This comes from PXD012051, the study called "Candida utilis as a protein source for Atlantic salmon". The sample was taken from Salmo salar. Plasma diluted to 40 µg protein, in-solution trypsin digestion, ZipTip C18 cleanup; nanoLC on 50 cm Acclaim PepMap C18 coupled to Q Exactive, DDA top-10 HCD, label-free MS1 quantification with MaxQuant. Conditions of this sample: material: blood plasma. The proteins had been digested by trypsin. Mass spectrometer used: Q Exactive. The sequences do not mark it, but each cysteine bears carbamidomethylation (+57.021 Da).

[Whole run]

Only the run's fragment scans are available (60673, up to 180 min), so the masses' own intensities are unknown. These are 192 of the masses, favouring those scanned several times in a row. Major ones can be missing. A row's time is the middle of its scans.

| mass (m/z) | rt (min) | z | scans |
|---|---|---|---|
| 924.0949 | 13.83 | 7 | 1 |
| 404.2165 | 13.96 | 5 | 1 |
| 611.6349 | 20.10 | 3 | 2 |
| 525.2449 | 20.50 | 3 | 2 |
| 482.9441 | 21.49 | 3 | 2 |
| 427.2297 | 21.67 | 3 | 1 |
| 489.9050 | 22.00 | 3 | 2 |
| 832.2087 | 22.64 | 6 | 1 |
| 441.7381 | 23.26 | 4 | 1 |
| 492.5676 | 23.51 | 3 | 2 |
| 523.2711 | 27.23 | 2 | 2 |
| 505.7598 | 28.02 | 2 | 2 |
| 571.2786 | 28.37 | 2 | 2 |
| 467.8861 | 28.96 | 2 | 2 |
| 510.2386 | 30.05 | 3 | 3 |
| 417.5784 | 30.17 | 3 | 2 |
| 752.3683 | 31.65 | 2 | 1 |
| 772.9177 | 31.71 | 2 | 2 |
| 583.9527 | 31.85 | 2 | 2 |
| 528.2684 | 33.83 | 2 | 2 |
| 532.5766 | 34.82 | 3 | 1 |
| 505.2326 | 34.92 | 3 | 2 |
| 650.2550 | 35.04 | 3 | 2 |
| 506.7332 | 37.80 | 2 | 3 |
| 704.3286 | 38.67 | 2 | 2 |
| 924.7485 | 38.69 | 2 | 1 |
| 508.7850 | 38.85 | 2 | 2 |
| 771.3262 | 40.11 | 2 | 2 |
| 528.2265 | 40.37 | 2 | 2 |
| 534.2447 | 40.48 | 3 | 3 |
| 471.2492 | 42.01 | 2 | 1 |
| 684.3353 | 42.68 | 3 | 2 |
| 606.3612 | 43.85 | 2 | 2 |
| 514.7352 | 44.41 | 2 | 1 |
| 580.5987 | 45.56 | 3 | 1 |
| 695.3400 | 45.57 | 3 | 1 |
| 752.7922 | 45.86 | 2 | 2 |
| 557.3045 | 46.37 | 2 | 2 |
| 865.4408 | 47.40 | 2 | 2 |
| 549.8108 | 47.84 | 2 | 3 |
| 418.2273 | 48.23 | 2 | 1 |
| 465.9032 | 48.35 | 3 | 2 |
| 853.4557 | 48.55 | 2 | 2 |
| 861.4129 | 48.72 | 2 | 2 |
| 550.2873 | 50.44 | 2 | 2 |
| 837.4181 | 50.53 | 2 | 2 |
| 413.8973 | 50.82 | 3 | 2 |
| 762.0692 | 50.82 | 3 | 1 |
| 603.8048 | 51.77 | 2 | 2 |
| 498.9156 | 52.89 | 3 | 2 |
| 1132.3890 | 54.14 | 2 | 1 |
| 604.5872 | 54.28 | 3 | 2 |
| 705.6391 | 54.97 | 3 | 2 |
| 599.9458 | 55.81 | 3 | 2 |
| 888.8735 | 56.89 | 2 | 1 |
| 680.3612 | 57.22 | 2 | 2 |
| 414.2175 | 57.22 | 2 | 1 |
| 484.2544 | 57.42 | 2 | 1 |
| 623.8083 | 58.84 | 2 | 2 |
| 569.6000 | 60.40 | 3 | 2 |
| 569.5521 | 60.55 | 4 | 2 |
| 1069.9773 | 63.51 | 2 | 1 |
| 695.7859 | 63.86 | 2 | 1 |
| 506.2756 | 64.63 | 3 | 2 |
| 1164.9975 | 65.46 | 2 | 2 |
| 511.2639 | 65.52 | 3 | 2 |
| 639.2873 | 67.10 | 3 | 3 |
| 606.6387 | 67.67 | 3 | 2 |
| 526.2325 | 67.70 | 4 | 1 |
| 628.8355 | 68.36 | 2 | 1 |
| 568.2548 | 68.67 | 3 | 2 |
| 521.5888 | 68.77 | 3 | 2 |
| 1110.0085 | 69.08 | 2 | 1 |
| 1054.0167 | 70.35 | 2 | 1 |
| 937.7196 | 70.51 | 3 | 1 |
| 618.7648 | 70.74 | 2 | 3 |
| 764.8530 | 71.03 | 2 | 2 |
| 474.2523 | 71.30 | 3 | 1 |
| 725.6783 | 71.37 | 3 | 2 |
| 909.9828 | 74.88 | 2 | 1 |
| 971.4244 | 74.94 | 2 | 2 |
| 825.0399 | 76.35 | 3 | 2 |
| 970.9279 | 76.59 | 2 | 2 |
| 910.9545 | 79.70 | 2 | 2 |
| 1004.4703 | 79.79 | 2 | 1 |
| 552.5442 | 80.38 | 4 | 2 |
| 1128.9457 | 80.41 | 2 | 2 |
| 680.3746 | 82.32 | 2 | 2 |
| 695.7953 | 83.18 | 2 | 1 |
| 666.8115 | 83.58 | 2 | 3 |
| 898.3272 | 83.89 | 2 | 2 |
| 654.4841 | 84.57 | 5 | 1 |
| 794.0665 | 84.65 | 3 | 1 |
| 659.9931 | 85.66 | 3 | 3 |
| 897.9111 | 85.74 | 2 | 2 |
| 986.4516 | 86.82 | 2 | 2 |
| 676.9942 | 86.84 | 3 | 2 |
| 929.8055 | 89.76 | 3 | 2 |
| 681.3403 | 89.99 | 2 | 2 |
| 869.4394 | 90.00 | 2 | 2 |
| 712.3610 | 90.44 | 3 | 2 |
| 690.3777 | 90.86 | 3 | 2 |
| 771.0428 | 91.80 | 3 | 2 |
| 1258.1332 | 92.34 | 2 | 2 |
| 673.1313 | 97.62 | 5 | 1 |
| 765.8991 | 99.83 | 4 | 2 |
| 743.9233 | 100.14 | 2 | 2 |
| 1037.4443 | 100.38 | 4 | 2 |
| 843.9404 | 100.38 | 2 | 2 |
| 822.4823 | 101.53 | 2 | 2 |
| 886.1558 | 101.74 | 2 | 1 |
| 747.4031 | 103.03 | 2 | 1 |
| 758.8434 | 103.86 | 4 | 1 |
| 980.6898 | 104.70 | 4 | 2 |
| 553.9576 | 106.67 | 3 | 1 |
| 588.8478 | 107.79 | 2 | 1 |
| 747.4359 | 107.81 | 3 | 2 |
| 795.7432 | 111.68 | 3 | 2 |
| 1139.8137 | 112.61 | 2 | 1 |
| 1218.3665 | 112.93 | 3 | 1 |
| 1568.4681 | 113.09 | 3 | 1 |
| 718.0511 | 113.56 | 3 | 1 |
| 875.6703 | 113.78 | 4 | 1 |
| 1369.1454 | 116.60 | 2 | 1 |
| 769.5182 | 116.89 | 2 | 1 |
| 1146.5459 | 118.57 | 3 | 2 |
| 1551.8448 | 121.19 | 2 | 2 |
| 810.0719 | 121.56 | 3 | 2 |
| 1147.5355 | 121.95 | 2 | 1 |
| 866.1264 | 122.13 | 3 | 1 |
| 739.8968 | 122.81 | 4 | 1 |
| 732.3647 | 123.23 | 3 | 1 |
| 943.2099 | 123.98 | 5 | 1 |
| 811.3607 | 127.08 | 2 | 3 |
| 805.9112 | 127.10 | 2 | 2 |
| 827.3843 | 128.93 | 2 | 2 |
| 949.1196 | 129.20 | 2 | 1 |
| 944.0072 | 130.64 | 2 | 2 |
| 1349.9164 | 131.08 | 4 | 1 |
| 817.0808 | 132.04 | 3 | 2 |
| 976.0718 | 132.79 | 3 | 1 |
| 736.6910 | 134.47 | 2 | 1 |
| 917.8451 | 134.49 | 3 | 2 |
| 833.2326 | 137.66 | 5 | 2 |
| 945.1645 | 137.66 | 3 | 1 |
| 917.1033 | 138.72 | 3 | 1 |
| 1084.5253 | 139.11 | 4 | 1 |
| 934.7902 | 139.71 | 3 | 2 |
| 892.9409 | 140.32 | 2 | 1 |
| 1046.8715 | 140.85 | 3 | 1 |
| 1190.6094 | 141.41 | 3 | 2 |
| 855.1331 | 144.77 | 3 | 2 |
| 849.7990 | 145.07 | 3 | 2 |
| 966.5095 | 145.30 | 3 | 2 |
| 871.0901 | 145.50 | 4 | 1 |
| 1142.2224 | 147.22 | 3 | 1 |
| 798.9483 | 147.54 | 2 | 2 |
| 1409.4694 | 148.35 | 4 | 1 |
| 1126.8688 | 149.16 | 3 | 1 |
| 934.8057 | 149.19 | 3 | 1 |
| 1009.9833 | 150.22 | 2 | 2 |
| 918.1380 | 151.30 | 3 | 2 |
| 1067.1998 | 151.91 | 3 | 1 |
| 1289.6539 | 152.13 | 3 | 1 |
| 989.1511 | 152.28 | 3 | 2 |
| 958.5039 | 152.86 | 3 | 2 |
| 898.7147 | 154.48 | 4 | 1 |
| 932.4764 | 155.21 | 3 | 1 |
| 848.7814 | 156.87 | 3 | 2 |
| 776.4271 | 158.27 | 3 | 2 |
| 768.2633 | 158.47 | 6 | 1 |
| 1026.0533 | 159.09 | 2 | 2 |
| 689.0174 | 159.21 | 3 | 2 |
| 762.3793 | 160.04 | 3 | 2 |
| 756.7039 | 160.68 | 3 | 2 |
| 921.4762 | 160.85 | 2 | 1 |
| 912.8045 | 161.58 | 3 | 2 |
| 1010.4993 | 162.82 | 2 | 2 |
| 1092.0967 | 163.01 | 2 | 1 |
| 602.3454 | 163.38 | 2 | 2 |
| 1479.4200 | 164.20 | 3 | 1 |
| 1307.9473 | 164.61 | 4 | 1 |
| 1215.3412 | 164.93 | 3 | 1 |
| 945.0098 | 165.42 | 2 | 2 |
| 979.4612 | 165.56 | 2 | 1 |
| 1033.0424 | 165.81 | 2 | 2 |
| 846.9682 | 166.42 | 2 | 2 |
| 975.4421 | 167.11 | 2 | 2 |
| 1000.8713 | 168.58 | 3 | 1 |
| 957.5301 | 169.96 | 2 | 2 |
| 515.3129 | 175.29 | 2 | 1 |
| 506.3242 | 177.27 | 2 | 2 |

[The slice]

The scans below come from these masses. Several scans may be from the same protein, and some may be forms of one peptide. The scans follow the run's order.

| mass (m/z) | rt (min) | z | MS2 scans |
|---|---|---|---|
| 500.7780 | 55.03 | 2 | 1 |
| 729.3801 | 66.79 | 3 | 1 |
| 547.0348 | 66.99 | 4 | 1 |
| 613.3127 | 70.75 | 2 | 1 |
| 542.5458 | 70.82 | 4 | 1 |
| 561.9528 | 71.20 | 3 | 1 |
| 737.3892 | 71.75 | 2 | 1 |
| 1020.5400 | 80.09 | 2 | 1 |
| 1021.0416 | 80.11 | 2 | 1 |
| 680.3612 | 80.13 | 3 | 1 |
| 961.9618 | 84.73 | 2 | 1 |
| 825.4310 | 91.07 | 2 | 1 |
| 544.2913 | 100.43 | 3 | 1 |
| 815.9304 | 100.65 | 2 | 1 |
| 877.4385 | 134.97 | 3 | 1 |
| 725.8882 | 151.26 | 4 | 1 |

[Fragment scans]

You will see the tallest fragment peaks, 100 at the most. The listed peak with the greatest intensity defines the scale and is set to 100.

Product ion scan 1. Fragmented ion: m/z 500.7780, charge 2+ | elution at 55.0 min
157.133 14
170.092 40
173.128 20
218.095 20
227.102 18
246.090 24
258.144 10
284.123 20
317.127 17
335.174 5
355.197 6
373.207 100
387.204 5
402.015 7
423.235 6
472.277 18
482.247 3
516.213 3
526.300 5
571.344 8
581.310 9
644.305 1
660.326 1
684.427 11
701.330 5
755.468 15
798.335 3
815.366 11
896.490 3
Possible identities: {"NMALVVPEK": "99%"}
Source protein: Catechol O-methyltransferase domain-containing protein 1-like (LOC106577229, A0A1S3N5N5)
Fragment matches:
| m/z | ion |
|---|---|
| 373.21 | y3 |
| 472.28 | y4 |
| 571.34 | y5 |
| 684.43 | y6 |
| 755.47 | y7 |
| 246.09 | b2 |
| 317.13 | b3 |
| 258.14 | y2-H2O |
| 355.20 | y3-H2O |
| 218.10 | a2 |
| 227.10 | int. PE |

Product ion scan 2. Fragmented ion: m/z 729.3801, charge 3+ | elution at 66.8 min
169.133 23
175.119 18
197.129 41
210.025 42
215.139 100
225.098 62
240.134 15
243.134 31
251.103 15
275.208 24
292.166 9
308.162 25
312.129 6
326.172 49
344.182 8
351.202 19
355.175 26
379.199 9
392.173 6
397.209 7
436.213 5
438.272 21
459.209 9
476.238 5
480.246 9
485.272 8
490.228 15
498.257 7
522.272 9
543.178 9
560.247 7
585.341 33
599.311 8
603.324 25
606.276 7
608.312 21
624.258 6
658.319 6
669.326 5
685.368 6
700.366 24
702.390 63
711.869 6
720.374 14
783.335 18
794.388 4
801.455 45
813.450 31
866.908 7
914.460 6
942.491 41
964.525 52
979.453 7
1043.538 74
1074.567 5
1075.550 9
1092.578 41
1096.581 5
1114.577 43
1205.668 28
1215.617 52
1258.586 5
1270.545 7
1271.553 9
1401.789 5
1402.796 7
Possible identities: {"SHSGGKNDPVLQYVVNNSLR at M+2": "99%"}
Source protein: Catechol O-methyltransferase domain-containing protein 1-like (LOC106577229, A0A1S3N5N5)
Fragment matches:
| m/z | ion |
|---|---|
| 175.12 | y1 |
| 603.32 | y5 |
| 702.39 | y6 |
| 801.46 | y7 |
| 964.53 | y8 |
| 1092.58 | y9 |
| 1205.67 | y10 |
| 1401.79 | y12 |
| 225.10 | b2 |
| 312.13 | b3 |
| 783.34 | b8 |
| 392.17 | b8^2+ |
| 979.45 | b10 |
| 490.23 | b10^2+ |
| 685.37 | y6-NH3 |
| 1074.57 | y9-H2O |
| 1075.55 | y9-NH3 |
| 438.27 | int. PVLQ |
| 1402.80 | y12 isotope |

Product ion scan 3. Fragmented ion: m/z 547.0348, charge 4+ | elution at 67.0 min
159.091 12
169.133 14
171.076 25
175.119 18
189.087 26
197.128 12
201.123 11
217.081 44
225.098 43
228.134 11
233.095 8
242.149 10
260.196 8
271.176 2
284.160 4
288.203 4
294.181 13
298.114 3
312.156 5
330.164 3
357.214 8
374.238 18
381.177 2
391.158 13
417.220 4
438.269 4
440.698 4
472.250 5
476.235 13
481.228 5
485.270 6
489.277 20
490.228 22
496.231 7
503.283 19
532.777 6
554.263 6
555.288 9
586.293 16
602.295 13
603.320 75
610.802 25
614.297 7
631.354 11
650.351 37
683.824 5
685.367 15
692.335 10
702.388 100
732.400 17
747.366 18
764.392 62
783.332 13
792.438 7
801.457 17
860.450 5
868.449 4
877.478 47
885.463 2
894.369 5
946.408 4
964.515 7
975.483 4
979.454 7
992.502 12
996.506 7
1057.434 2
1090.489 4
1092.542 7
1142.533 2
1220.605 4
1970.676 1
Possible identities: {"SHSGGKNDPVLQYVVNNSLR at M+1": "99%"}
Source protein: Catechol O-methyltransferase domain-containing protein 1-like (LOC106577229, A0A1S3N5N5)
Fragment matches:
| m/z | ion |
|---|---|
| 175.12 | y1 |
| 288.20 | y2 |
| 489.28 | y4 |
| 603.32 | y5 |
| 702.39 | y6 |
| 801.46 | y7 |
| 964.52 | y8 |
| 225.10 | b2 |
| 554.26 | b6 |
| 783.33 | b8 |
| 440.70 | b9^2+ |
| 979.45 | b10 |
| 490.23 | b10^2+ |
| 1092.54 | b11 |
| 1220.61 | b12 |
| 610.80 | b12^2+ |
| 692.34 | b13^2+ |
| 271.18 | y2-NH3 |
| 472.25 | y4-NH3 |
| 586.29 | y5-NH3 |
| 685.37 | y6-NH3 |
| 481.23 | b10-H2O^2+ |
| 602.30 | b12-NH3^2+ |
| 683.82 | b13-NH3^2+ |
| 996.51 | b19-H2O^2+ |
| 169.13 | int. PV-CO |
| 197.13 | int. PV |
| 201.12 | int. SL |
| 242.15 | int. LQ |
| 312.16 | int. DPV |
| 438.27 | int. PVLQ |

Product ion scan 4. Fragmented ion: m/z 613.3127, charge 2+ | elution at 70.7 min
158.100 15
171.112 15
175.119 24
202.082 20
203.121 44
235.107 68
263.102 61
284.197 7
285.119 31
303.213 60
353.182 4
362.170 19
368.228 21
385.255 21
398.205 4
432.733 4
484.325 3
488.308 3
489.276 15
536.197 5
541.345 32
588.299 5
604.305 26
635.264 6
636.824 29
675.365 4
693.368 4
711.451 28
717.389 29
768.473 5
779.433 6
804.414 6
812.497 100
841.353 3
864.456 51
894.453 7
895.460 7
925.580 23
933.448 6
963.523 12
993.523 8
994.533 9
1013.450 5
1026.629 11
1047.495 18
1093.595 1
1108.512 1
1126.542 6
Possible identities: {"DFVFIDADKR": "99%"}
Source protein: Catechol O-methyltransferase domain-containing protein 1-like (LOC106577229, A0A1S3N5N5)
Fragment matches:
| m/z | ion |
|---|---|
| 175.12 | y1 |
| 303.21 | y2 |
| 489.28 | y4 |
| 604.31 | y5 |
| 717.39 | y6 |
| 864.46 | y7 |
| 432.73 | y7^2+ |
| 963.52 | y8 |
| 263.10 | b2 |
| 362.17 | b3 |
| 235.11 | a2 |

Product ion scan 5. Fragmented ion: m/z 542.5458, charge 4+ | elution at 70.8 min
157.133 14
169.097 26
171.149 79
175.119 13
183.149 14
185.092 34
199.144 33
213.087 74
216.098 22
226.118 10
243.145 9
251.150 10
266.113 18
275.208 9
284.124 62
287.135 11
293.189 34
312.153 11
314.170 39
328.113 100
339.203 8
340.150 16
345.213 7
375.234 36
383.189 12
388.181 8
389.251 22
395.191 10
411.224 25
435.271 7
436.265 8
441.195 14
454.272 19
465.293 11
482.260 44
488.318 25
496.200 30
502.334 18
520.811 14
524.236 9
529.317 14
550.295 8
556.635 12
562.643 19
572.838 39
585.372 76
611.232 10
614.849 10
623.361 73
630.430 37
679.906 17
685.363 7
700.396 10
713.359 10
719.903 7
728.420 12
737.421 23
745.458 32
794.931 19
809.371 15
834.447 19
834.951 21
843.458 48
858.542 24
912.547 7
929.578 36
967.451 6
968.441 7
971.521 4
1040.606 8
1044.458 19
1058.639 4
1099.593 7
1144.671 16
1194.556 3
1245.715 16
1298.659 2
Possible identities: {"VVDPAPDDLTSQALDKLNKK": "99%"}
Source protein: Catechol O-methyltransferase domain-containing protein 1-like (LOC106577229, A0A1S3N5N5)
Fragment matches:
| m/z | ion |
|---|---|
| 275.21 | y2 |
| 389.25 | y3 |
| 502.33 | y4 |
| 630.43 | y5 |
| 745.46 | y6 |
| 858.54 | y7 |
| 929.58 | y8 |
| 465.29 | y8^2+ |
| 529.32 | y9^2+ |
| 1144.67 | y10 |
| 572.84 | y10^2+ |
| 1245.72 | y11 |
| 623.36 | y11^2+ |
| 679.91 | y12^2+ |
| 737.42 | y13^2+ |
| 794.93 | y14^2+ |
| 843.46 | y15^2+ |
| 562.64 | y15^3+ |
| 199.14 | b2 |
| 314.17 | b3 |
| 411.22 | b4 |
| 482.26 | b5 |
| 809.37 | b8 |
| 912.55 | y8-NH3 |
| 1040.61 | y9-NH3 |
| 520.81 | y9-NH3^2+ |
| 614.85 | y11-NH3^2+ |
| 834.45 | y15-H2O^2+ |
| 834.95 | y15-NH3^2+ |
| 171.15 | a2 |
| 169.10 | int. PA |
| 185.09 | int. DP-CO |
| 213.09 | int. DP |
| 216.10 | int. SQ |
| 243.15 | int. NK |
| 284.12 | int. DPA |
| 287.14 | int. SQA |
| 312.15 | int. VDP |
| 328.11 | int. PDD |
| 388.18 | int. TSQA |
| 441.20 | int. PDDL |
| 496.20 | int. PAPDD |

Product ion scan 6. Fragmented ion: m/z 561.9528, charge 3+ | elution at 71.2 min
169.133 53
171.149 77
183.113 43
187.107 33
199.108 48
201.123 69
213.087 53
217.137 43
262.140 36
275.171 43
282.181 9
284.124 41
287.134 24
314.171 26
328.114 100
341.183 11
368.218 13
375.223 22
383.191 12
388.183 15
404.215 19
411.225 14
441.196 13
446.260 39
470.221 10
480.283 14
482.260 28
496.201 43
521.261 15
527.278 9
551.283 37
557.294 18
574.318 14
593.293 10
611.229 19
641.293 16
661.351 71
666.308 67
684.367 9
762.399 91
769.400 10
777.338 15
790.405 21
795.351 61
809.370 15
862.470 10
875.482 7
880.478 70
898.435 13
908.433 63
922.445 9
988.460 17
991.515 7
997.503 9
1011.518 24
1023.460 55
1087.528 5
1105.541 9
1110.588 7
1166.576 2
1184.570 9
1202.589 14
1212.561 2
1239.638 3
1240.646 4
Relative to scan 5, the neutral mass is about 483.32 Da lighter. Recurring here: scan 5's b3, b4, b5 and b8. Moved by the same mass: scan 5's y6 to 262.14 (y2 here), y7 to 375.22 (y3 here), y8 to 446.26 (y4 here), y10 to 661.35 (y6 here), y11 to 762.40 (y7 here).
Possible identities: {"VVDPAPDDLTSQALDK": "99%"}
Source protein: Catechol O-methyltransferase domain-containing protein 1-like (LOC106577229, A0A1S3N5N5)
Fragment matches:
| m/z | ion |
|---|---|
| 262.14 | y2 |
| 375.22 | y3 |
| 446.26 | y4 |
| 574.32 | y5 |
| 661.35 | y6 |
| 762.40 | y7 |
| 875.48 | y8 |
| 1105.54 | y10 |
| 1202.59 | y11 |
| 314.17 | b3 |
| 411.23 | b4 |
| 482.26 | b5 |
| 809.37 | b8 |
| 922.45 | b9 |
| 557.29 | y5-NH3 |
| 1087.53 | y10-H2O |
| 1184.57 | y11-H2O |
| 171.15 | a2 |
| 284.12 | int. DPA |
| 287.13 | int. SQA |
| 328.11 | int. PDD |
| 383.19 | int. VDPA |
| 388.18 | int. TSQA |
| 441.20 | int. PDDL |
| 496.20 | int. PAPDD |
Likely interfering peptide: VDLEDFEGAK, 2+, precursor 561.77. Ions: y3 275.17, y4 404.22, y5 551.28, y6 666.31, y7 795.35, y8 908.43, y9 1023.46

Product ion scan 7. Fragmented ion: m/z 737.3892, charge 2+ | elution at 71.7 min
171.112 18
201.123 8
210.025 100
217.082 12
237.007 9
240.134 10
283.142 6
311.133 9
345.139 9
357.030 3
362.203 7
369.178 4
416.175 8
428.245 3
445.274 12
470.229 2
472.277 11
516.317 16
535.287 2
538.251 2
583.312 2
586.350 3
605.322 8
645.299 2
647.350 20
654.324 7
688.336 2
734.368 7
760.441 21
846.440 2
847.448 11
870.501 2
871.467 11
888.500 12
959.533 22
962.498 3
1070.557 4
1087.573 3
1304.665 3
Possible identities: {"VASEQAQLMANLAK": "99%"}
Source protein: Catechol O-methyltransferase domain-containing protein 1-like (LOC106577229, A0A1S3N5N5)
Fragment matches:
| m/z | ion |
|---|---|
| 445.27 | y4 |
| 516.32 | y5 |
| 647.35 | y6 |
| 760.44 | y7 |
| 888.50 | y8 |
| 959.53 | y9 |
| 1087.57 | y10 |
| 171.11 | b2 |
| 201.12 | y2-NH3 |
| 428.25 | y4-NH3 |
| 871.47 | y8-NH3 |
| 1070.56 | y10-NH3 |
| 240.13 | b3-H2O |
| 369.18 | b4-H2O |
| 217.08 | int. SE |
| 345.14 | int. SEQ |
| 416.18 | int. ASEQ |

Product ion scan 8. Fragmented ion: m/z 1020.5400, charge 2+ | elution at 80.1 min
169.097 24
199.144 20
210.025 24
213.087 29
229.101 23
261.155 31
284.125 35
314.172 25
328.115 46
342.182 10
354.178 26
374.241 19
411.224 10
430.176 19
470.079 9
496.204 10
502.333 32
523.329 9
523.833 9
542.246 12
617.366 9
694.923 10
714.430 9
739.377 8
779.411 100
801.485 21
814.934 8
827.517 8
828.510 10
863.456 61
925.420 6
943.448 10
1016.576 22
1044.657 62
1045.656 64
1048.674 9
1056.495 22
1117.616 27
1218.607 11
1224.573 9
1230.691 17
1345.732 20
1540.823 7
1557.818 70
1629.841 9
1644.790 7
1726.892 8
Possible identities: {"VVDPAPDDLTSQALDKLNK at M+1": "99%"}
Source protein: Catechol O-methyltransferase domain-containing protein 1-like (LOC106577229, A0A1S3N5N5)
Fragment matches:
| m/z | ion |
|---|---|
| 261.16 | y2 |
| 374.24 | y3 |
| 502.33 | y4 |
| 617.37 | y5 |
| 801.49 | y7 |
| 1016.58 | y9 |
| 1117.62 | y10 |
| 1345.73 | y12 |
| 1557.82 | y14 |
| 779.41 | y14^2+ |
| 814.93 | y15^2+ |
| 863.46 | y16^2+ |
| 199.14 | b2 |
| 314.17 | b3 |
| 411.22 | b4 |
| 169.10 | int. PA |
| 213.09 | int. DP |
| 284.13 | int. DPA |
| 328.12 | int. PDD |
| 496.20 | int. PAPDD |
| 542.25 | int. PDDLT |

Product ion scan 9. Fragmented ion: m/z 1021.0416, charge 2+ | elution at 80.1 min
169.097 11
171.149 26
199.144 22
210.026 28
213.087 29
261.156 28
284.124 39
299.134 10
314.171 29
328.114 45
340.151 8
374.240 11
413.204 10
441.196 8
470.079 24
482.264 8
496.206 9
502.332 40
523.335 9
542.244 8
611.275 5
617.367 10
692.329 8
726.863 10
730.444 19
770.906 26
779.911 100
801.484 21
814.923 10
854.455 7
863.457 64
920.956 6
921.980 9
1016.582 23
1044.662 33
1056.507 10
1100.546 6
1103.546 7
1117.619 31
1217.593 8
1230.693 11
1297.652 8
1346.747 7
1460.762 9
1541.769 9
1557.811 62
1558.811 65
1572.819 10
Possible identities: {"VVDPAPDDLTSQALDKLNK at M+2": "99%"}
Source protein: Catechol O-methyltransferase domain-containing protein 1-like (LOC106577229, A0A1S3N5N5)
Fragment matches:
| m/z | ion |
|---|---|
| 261.16 | y2 |
| 374.24 | y3 |
| 502.33 | y4 |
| 617.37 | y5 |
| 730.44 | y6 |
| 801.48 | y7 |
| 1016.58 | y9 |
| 1117.62 | y10 |
| 1230.69 | y11 |
| 1460.76 | y13 |
| 1557.81 | y14 |
| 814.92 | y15^2+ |
| 863.46 | y16^2+ |
| 920.96 | y17^2+ |
| 199.14 | b2 |
| 314.17 | b3 |
| 482.26 | b5 |
| 770.91 | y14-NH3^2+ |
| 854.46 | y16-H2O^2+ |
| 171.15 | a2 |
| 169.10 | int. PA |
| 213.09 | int. DP |
| 284.12 | int. DPA |
| 328.11 | int. PDD |
| 441.20 | int. PDDL |
| 496.21 | int. PAPDD |
| 542.24 | int. PDDLT |
| 1558.81 | y14 isotope |

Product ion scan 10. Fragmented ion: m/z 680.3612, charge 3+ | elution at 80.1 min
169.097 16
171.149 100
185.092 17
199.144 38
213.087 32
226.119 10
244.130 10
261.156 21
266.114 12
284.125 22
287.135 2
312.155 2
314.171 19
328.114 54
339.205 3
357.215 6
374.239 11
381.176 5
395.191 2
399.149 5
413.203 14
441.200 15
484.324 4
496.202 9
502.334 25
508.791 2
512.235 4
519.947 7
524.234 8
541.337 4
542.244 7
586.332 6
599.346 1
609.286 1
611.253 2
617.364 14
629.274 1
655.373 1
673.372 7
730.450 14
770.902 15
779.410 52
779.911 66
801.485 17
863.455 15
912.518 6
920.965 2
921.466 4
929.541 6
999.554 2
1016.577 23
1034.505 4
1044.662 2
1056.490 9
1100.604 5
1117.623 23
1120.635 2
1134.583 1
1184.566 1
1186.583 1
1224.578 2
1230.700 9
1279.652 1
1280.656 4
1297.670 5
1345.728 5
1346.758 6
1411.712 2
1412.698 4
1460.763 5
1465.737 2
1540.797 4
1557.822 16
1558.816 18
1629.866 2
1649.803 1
Compared with scan 5, this peptide measures about 128.09 Da lighter. Recurring here: that scan's b2 and b3. Shifted by that mass: scan 5's y3 to 261.16 (y2 here), y4 to 374.24 (y3 here), y5 to 502.33 (y4 here), y6 to 617.36 (y5 here), y7 to 730.45 (y6 here).
Possible identities: {"VVDPAPDDLTSQALDKLNK": "99%"}
Source protein: Catechol O-methyltransferase domain-containing protein 1-like (LOC106577229, A0A1S3N5N5)
Fragment matches:
| m/z | ion |
|---|---|
| 261.16 | y2 |
| 374.24 | y3 |
| 502.33 | y4 |
| 617.36 | y5 |
| 730.45 | y6 |
| 801.49 | y7 |
| 929.54 | y8 |
| 1016.58 | y9 |
| 508.79 | y9^2+ |
| 1117.62 | y10 |
| 1230.70 | y11 |
| 1345.73 | y12 |
| 673.37 | y12^2+ |
| 1460.76 | y13 |
| 1557.82 | y14 |
| 779.41 | y14^2+ |
| 863.46 | y16^2+ |
| 920.97 | y17^2+ |
| 199.14 | b2 |
| 314.17 | b3 |
| 244.13 | y2-NH3 |
| 357.22 | y3-NH3 |
| 484.32 | y4-H2O |
| 599.35 | y5-H2O |
| 912.52 | y8-NH3 |
| 999.55 | y9-NH3 |
| 1100.60 | y10-NH3 |
| 1540.80 | y14-NH3 |
| 770.90 | y14-NH3^2+ |
| 171.15 | a2 |
| 169.10 | int. PA |
| 185.09 | int. DP-CO |
| 213.09 | int. DP |
| 284.13 | int. DPA |
| 287.14 | int. SQA |
| 312.16 | int. VDP |
| 328.11 | int. PDD |
| 381.18 | int. DPAP |
| 399.15 | int. APDD |
| 441.20 | int. PDDL |
| 496.20 | int. PAPDD |
| 542.24 | int. PDDLT |
| 609.29 | int. PAPDDL |
| 629.27 | int. PDDLTS |
| 779.91 | y14^2+ isotope |
| 1558.82 | y14 isotope |

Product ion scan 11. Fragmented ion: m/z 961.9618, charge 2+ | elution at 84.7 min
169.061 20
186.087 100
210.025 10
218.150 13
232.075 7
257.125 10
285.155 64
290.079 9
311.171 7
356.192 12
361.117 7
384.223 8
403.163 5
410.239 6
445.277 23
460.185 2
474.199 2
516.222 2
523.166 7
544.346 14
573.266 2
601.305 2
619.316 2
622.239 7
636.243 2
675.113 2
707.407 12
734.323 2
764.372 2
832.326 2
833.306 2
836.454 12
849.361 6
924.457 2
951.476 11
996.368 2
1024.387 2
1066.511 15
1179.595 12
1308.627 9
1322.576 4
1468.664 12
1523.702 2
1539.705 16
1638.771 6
Possible identities: {"GQVVACEIDDEYVNIAK": "99%"}
Source protein: Catechol O-methyltransferase domain-containing protein 1-like (LOC106577229, A0A1S3N5N5)
Fragment matches:
| m/z | ion |
|---|---|
| 218.15 | y2 |
| 445.28 | y4 |
| 544.35 | y5 |
| 707.41 | y6 |
| 836.45 | y7 |
| 951.48 | y8 |
| 1066.51 | y9 |
| 1179.60 | y10 |
| 1308.63 | y11 |
| 1468.66 | y12 |
| 1539.71 | y13 |
| 1638.77 | y14 |
| 186.09 | b2 |
| 285.16 | b3 |
| 384.22 | b4 |
| 924.46 | y16-H2O^2+ |
| 169.06 | b2-NH3 |
| 232.08 | int. AC |
| 290.08 | int. CE |
| 361.12 | int. ACE |
| 403.16 | int. CEI |
| 460.19 | int. VACE |
| 474.20 | int. ACEI |
| 523.17 | int. DDEY |

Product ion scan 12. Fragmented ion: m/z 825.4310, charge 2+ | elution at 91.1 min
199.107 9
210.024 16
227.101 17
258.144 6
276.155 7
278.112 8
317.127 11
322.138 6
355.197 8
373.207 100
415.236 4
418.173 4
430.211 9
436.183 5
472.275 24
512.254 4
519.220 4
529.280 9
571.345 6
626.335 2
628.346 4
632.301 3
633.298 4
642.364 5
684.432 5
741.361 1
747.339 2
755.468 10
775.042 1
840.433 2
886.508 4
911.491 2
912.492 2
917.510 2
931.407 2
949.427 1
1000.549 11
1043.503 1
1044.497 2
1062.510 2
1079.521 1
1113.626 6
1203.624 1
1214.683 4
Compared with scan 1, this peptide measures about 649.31 Da heavier. The peaks in common include scan 1's y3, y4, y5, y6 and y7.
Possible identities: {"TGYNTLNMALVVPEK": "99%"}
Source protein: Catechol O-methyltransferase domain-containing protein 1-like (LOC106577229, A0A1S3N5N5)
Fragment matches:
| m/z | ion |
|---|---|
| 276.16 | y2 |
| 373.21 | y3 |
| 472.28 | y4 |
| 571.35 | y5 |
| 684.43 | y6 |
| 755.47 | y7 |
| 886.51 | y8 |
| 1000.55 | y9 |
| 1113.63 | y10 |
| 1214.68 | y11 |
| 322.14 | b3 |
| 436.18 | b4 |
| 1079.52 | b10 |
| 258.14 | y2-H2O |
| 355.20 | y3-H2O |
| 418.17 | b4-H2O |
| 519.22 | b5-H2O |
| 632.30 | b6-H2O |
| 633.30 | b6-NH3 |
| 747.34 | b7-NH3 |
| 199.11 | int. PE-CO |
| 227.10 | int. PE |
| 278.11 | int. YN |
| 317.13 | int. NMA |
| 415.24 | int. MALV |
| 430.21 | int. LNMA |

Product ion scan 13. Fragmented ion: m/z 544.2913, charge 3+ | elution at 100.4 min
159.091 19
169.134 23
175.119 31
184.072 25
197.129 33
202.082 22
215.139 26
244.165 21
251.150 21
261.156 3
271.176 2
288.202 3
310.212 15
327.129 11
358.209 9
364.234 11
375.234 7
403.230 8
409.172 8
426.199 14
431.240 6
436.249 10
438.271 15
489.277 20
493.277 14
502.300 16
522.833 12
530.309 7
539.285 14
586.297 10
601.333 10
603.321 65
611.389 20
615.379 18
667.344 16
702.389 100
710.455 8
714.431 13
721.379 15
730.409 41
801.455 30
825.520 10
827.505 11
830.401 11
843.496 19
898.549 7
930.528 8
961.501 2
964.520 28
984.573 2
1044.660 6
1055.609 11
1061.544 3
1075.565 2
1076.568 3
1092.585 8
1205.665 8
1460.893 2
Possible identities: {"NDPVLQYVVNNSLR": "99%"}
Source protein: Catechol O-methyltransferase domain-containing protein 1-like (LOC106577229, A0A1S3N5N5)
Fragment matches:
| m/z | ion |
|---|---|
| 175.12 | y1 |
| 288.20 | y2 |
| 375.23 | y3 |
| 489.28 | y4 |
| 603.32 | y5 |
| 702.39 | y6 |
| 801.46 | y7 |
| 964.52 | y8 |
| 1092.59 | y9 |
| 1205.67 | y10 |
| 327.13 | b3 |
| 426.20 | b4 |
| 539.29 | b5 |
| 667.34 | b6 |
| 830.40 | b7 |
| 271.18 | y2-NH3 |
| 358.21 | y3-NH3 |
| 586.30 | y5-NH3 |
| 409.17 | b4-NH3 |
| 202.08 | a2 |
| 169.13 | int. PV-CO |
| 197.13 | int. PV |
| 310.21 | int. PVL |
| 438.27 | int. PVLQ |
| 601.33 | int. PVLQY |

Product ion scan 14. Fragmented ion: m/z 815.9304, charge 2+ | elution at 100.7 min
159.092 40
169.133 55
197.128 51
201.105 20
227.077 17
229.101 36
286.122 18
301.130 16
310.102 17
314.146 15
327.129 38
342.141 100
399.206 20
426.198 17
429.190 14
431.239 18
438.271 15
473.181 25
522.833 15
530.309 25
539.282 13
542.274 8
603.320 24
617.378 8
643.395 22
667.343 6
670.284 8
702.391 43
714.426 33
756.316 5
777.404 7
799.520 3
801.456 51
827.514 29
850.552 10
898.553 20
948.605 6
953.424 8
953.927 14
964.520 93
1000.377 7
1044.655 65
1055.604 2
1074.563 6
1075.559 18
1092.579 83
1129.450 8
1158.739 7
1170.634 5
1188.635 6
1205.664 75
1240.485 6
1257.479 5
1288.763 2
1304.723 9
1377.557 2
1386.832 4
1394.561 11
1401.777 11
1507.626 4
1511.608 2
Same neutral mass as scan 13, at another charge and at about the same time. Shared peaks include that scan's b5, b6, y5, y6, y7, y8, y9 and y10.
Possible identities: {"NDPVLQYVVNNSLR": "99%"}
Source protein: Catechol O-methyltransferase domain-containing protein 1-like (LOC106577229, A0A1S3N5N5)
Fragment matches:
| m/z | ion |
|---|---|
| 603.32 | y5 |
| 702.39 | y6 |
| 801.46 | y7 |
| 964.52 | y8 |
| 1092.58 | y9 |
| 1205.66 | y10 |
| 1304.72 | y11 |
| 1401.78 | y12 |
| 327.13 | b3 |
| 426.20 | b4 |
| 539.28 | b5 |
| 667.34 | b6 |
| 1074.56 | y9-H2O |
| 1075.56 | y9-NH3 |
| 1188.64 | y10-NH3 |
| 310.10 | b3-NH3 |
| 438.27 | int. PVLQ |

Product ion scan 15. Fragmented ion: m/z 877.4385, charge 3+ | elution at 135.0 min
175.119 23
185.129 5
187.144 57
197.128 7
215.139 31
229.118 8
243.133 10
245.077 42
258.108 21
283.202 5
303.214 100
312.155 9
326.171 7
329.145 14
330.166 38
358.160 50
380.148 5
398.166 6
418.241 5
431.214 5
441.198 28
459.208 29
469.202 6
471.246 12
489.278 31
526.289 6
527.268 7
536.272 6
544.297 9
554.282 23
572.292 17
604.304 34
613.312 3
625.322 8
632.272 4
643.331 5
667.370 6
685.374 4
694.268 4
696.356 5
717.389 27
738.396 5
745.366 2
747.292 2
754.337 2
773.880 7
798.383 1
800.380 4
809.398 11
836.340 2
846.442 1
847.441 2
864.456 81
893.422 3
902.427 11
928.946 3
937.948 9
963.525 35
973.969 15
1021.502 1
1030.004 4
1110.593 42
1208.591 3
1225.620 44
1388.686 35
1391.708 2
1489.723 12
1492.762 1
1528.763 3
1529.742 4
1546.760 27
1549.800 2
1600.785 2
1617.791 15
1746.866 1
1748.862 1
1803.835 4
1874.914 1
Relative to scan 4, the neutral mass is about 1404.68 Da heavier. Recurring here: scan 4's y1, y2, y4, y5, y6, y7 and y8.
Possible identities: {"TLDELIAAGEAGTYDFVFIDADKR": "99%"}
Source protein: Catechol O-methyltransferase domain-containing protein 1-like (LOC106577229, A0A1S3N5N5)
Fragment matches:
| m/z | ion |
|---|---|
| 175.12 | y1 |
| 303.21 | y2 |
| 418.24 | y3 |
| 489.28 | y4 |
| 604.30 | y5 |
| 717.39 | y6 |
| 864.46 | y7 |
| 963.53 | y8 |
| 1110.59 | y9 |
| 1225.62 | y10 |
| 613.31 | y10^2+ |
| 1388.69 | y11 |
| 1489.72 | y12 |
| 745.37 | y12^2+ |
| 1546.76 | y13 |
| 773.88 | y13^2+ |
| 1617.79 | y14 |
| 809.40 | y14^2+ |
| 902.43 | y16^2+ |
| 937.95 | y17^2+ |
| 1030.00 | y19^2+ |
| 1208.59 | y22^2+ |
| 215.14 | b2 |
| 330.17 | b3 |
| 459.21 | b4 |
| 572.29 | b5 |
| 685.37 | b6 |
| 846.44 | y7-H2O |
| 893.42 | y16-H2O^2+ |
| 928.95 | y17-H2O^2+ |
| 1021.50 | y19-NH3^2+ |
| 197.13 | b2-H2O |
| 312.16 | b3-H2O |
| 441.20 | b4-H2O |
| 554.28 | b5-H2O |
| 667.37 | b6-H2O |
| 738.40 | b7-H2O |
| 187.14 | a2 |
| 431.21 | a4 |
| 544.30 | a5 |
| 185.13 | int. IA |
| 229.12 | int. LD |
| 243.13 | int. EL |
| 245.08 | int. DE |
| 258.11 | int. AGE |
| 329.15 | int. AAGE |
| 358.16 | int. LDE |
| 471.25 | int. LDEL |

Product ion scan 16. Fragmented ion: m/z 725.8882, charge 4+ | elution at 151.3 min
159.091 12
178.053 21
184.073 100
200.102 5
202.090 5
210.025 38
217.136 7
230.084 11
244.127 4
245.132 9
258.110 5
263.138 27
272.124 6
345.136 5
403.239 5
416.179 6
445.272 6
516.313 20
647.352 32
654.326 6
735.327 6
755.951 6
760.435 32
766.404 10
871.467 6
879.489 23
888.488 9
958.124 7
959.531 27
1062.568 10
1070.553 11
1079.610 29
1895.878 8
Relative to scan 7, the neutral mass is about 1426.76 Da heavier. Shared peaks include that scan's y4, y5, y6, y7, y8 and y9.
Possible identities: {"LKTLEDPWSIMLVASEQAQLMANLAK": "90%"}
Source protein: Catechol O-methyltransferase domain-containing protein 1-like (LOC106577229, A0A1S3N5N5)
Fragment matches:
| m/z | ion |
|---|---|
| 445.27 | y4 |
| 516.31 | y5 |
| 647.35 | y6 |
| 760.44 | y7 |
| 888.49 | y8 |
| 959.53 | y9 |
| 1070.55 | b9 |
| 871.47 | y8-NH3 |
| 345.14 | int. SEQ |
| 416.18 | int. ASEQ |
| 159.09 | Imm-W |

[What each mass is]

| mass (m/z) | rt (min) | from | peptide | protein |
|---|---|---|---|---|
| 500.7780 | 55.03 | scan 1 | NMALVVPEK | Catechol O-methyltransferase domain-containing protein 1-like (A0A1S3N5N5) |
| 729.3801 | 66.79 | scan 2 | SHSGGKNDPVLQYVVNNSLR at M+2 | Catechol O-methyltransferase domain-containing protein 1-like (A0A1S3N5N5) |
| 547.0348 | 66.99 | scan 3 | SHSGGKNDPVLQYVVNNSLR at M+1 | Catechol O-methyltransferase domain-containing protein 1-like (A0A1S3N5N5) |
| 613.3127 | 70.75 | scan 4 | DFVFIDADKR | Catechol O-methyltransferase domain-containing protein 1-like (A0A1S3N5N5) |
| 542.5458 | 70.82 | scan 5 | VVDPAPDDLTSQALDKLNKK | Catechol O-methyltransferase domain-containing protein 1-like (A0A1S3N5N5) |
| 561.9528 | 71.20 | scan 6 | VVDPAPDDLTSQALDK | Catechol O-methyltransferase domain-containing protein 1-like (A0A1S3N5N5) |
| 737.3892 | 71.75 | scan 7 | VASEQAQLMANLAK | Catechol O-methyltransferase domain-containing protein 1-like (A0A1S3N5N5) |
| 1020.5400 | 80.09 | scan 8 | VVDPAPDDLTSQALDKLNK at M+1 | Catechol O-methyltransferase domain-containing protein 1-like (A0A1S3N5N5) |
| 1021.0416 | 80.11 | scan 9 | VVDPAPDDLTSQALDKLNK at M+2 | Catechol O-methyltransferase domain-containing protein 1-like (A0A1S3N5N5) |
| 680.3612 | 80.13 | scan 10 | VVDPAPDDLTSQALDKLNK | Catechol O-methyltransferase domain-containing protein 1-like (A0A1S3N5N5) |
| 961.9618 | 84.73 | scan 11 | GQVVACEIDDEYVNIAK | Catechol O-methyltransferase domain-containing protein 1-like (A0A1S3N5N5) |
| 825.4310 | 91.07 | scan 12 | TGYNTLNMALVVPEK | Catechol O-methyltransferase domain-containing protein 1-like (A0A1S3N5N5) |
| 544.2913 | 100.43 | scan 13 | NDPVLQYVVNNSLR | Catechol O-methyltransferase domain-containing protein 1-like (A0A1S3N5N5) |
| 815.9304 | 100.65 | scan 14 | NDPVLQYVVNNSLR | Catechol O-methyltransferase domain-containing protein 1-like (A0A1S3N5N5) |
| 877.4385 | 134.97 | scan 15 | TLDELIAAGEAGTYDFVFIDADKR | Catechol O-methyltransferase domain-containing protein 1-like (A0A1S3N5N5) |
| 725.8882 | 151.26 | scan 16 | LKTLEDPWSIMLVASEQAQLMANLAK | Catechol O-methyltransferase domain-containing protein 1-like (A0A1S3N5N5) |

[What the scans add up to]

- Scans 1, 2, 3, 4, 5, 6, 7, 8, 9, 10, 11, 12, 13, 14, 15 and 16: 12 peptides of Catechol O-methyltransferase domain-containing protein 1-like (LOC106577229, A0A1S3N5N5). These scans cover residues 30-49, 59-84, 98-129, 151-174 and 204-223 of its 247 residues.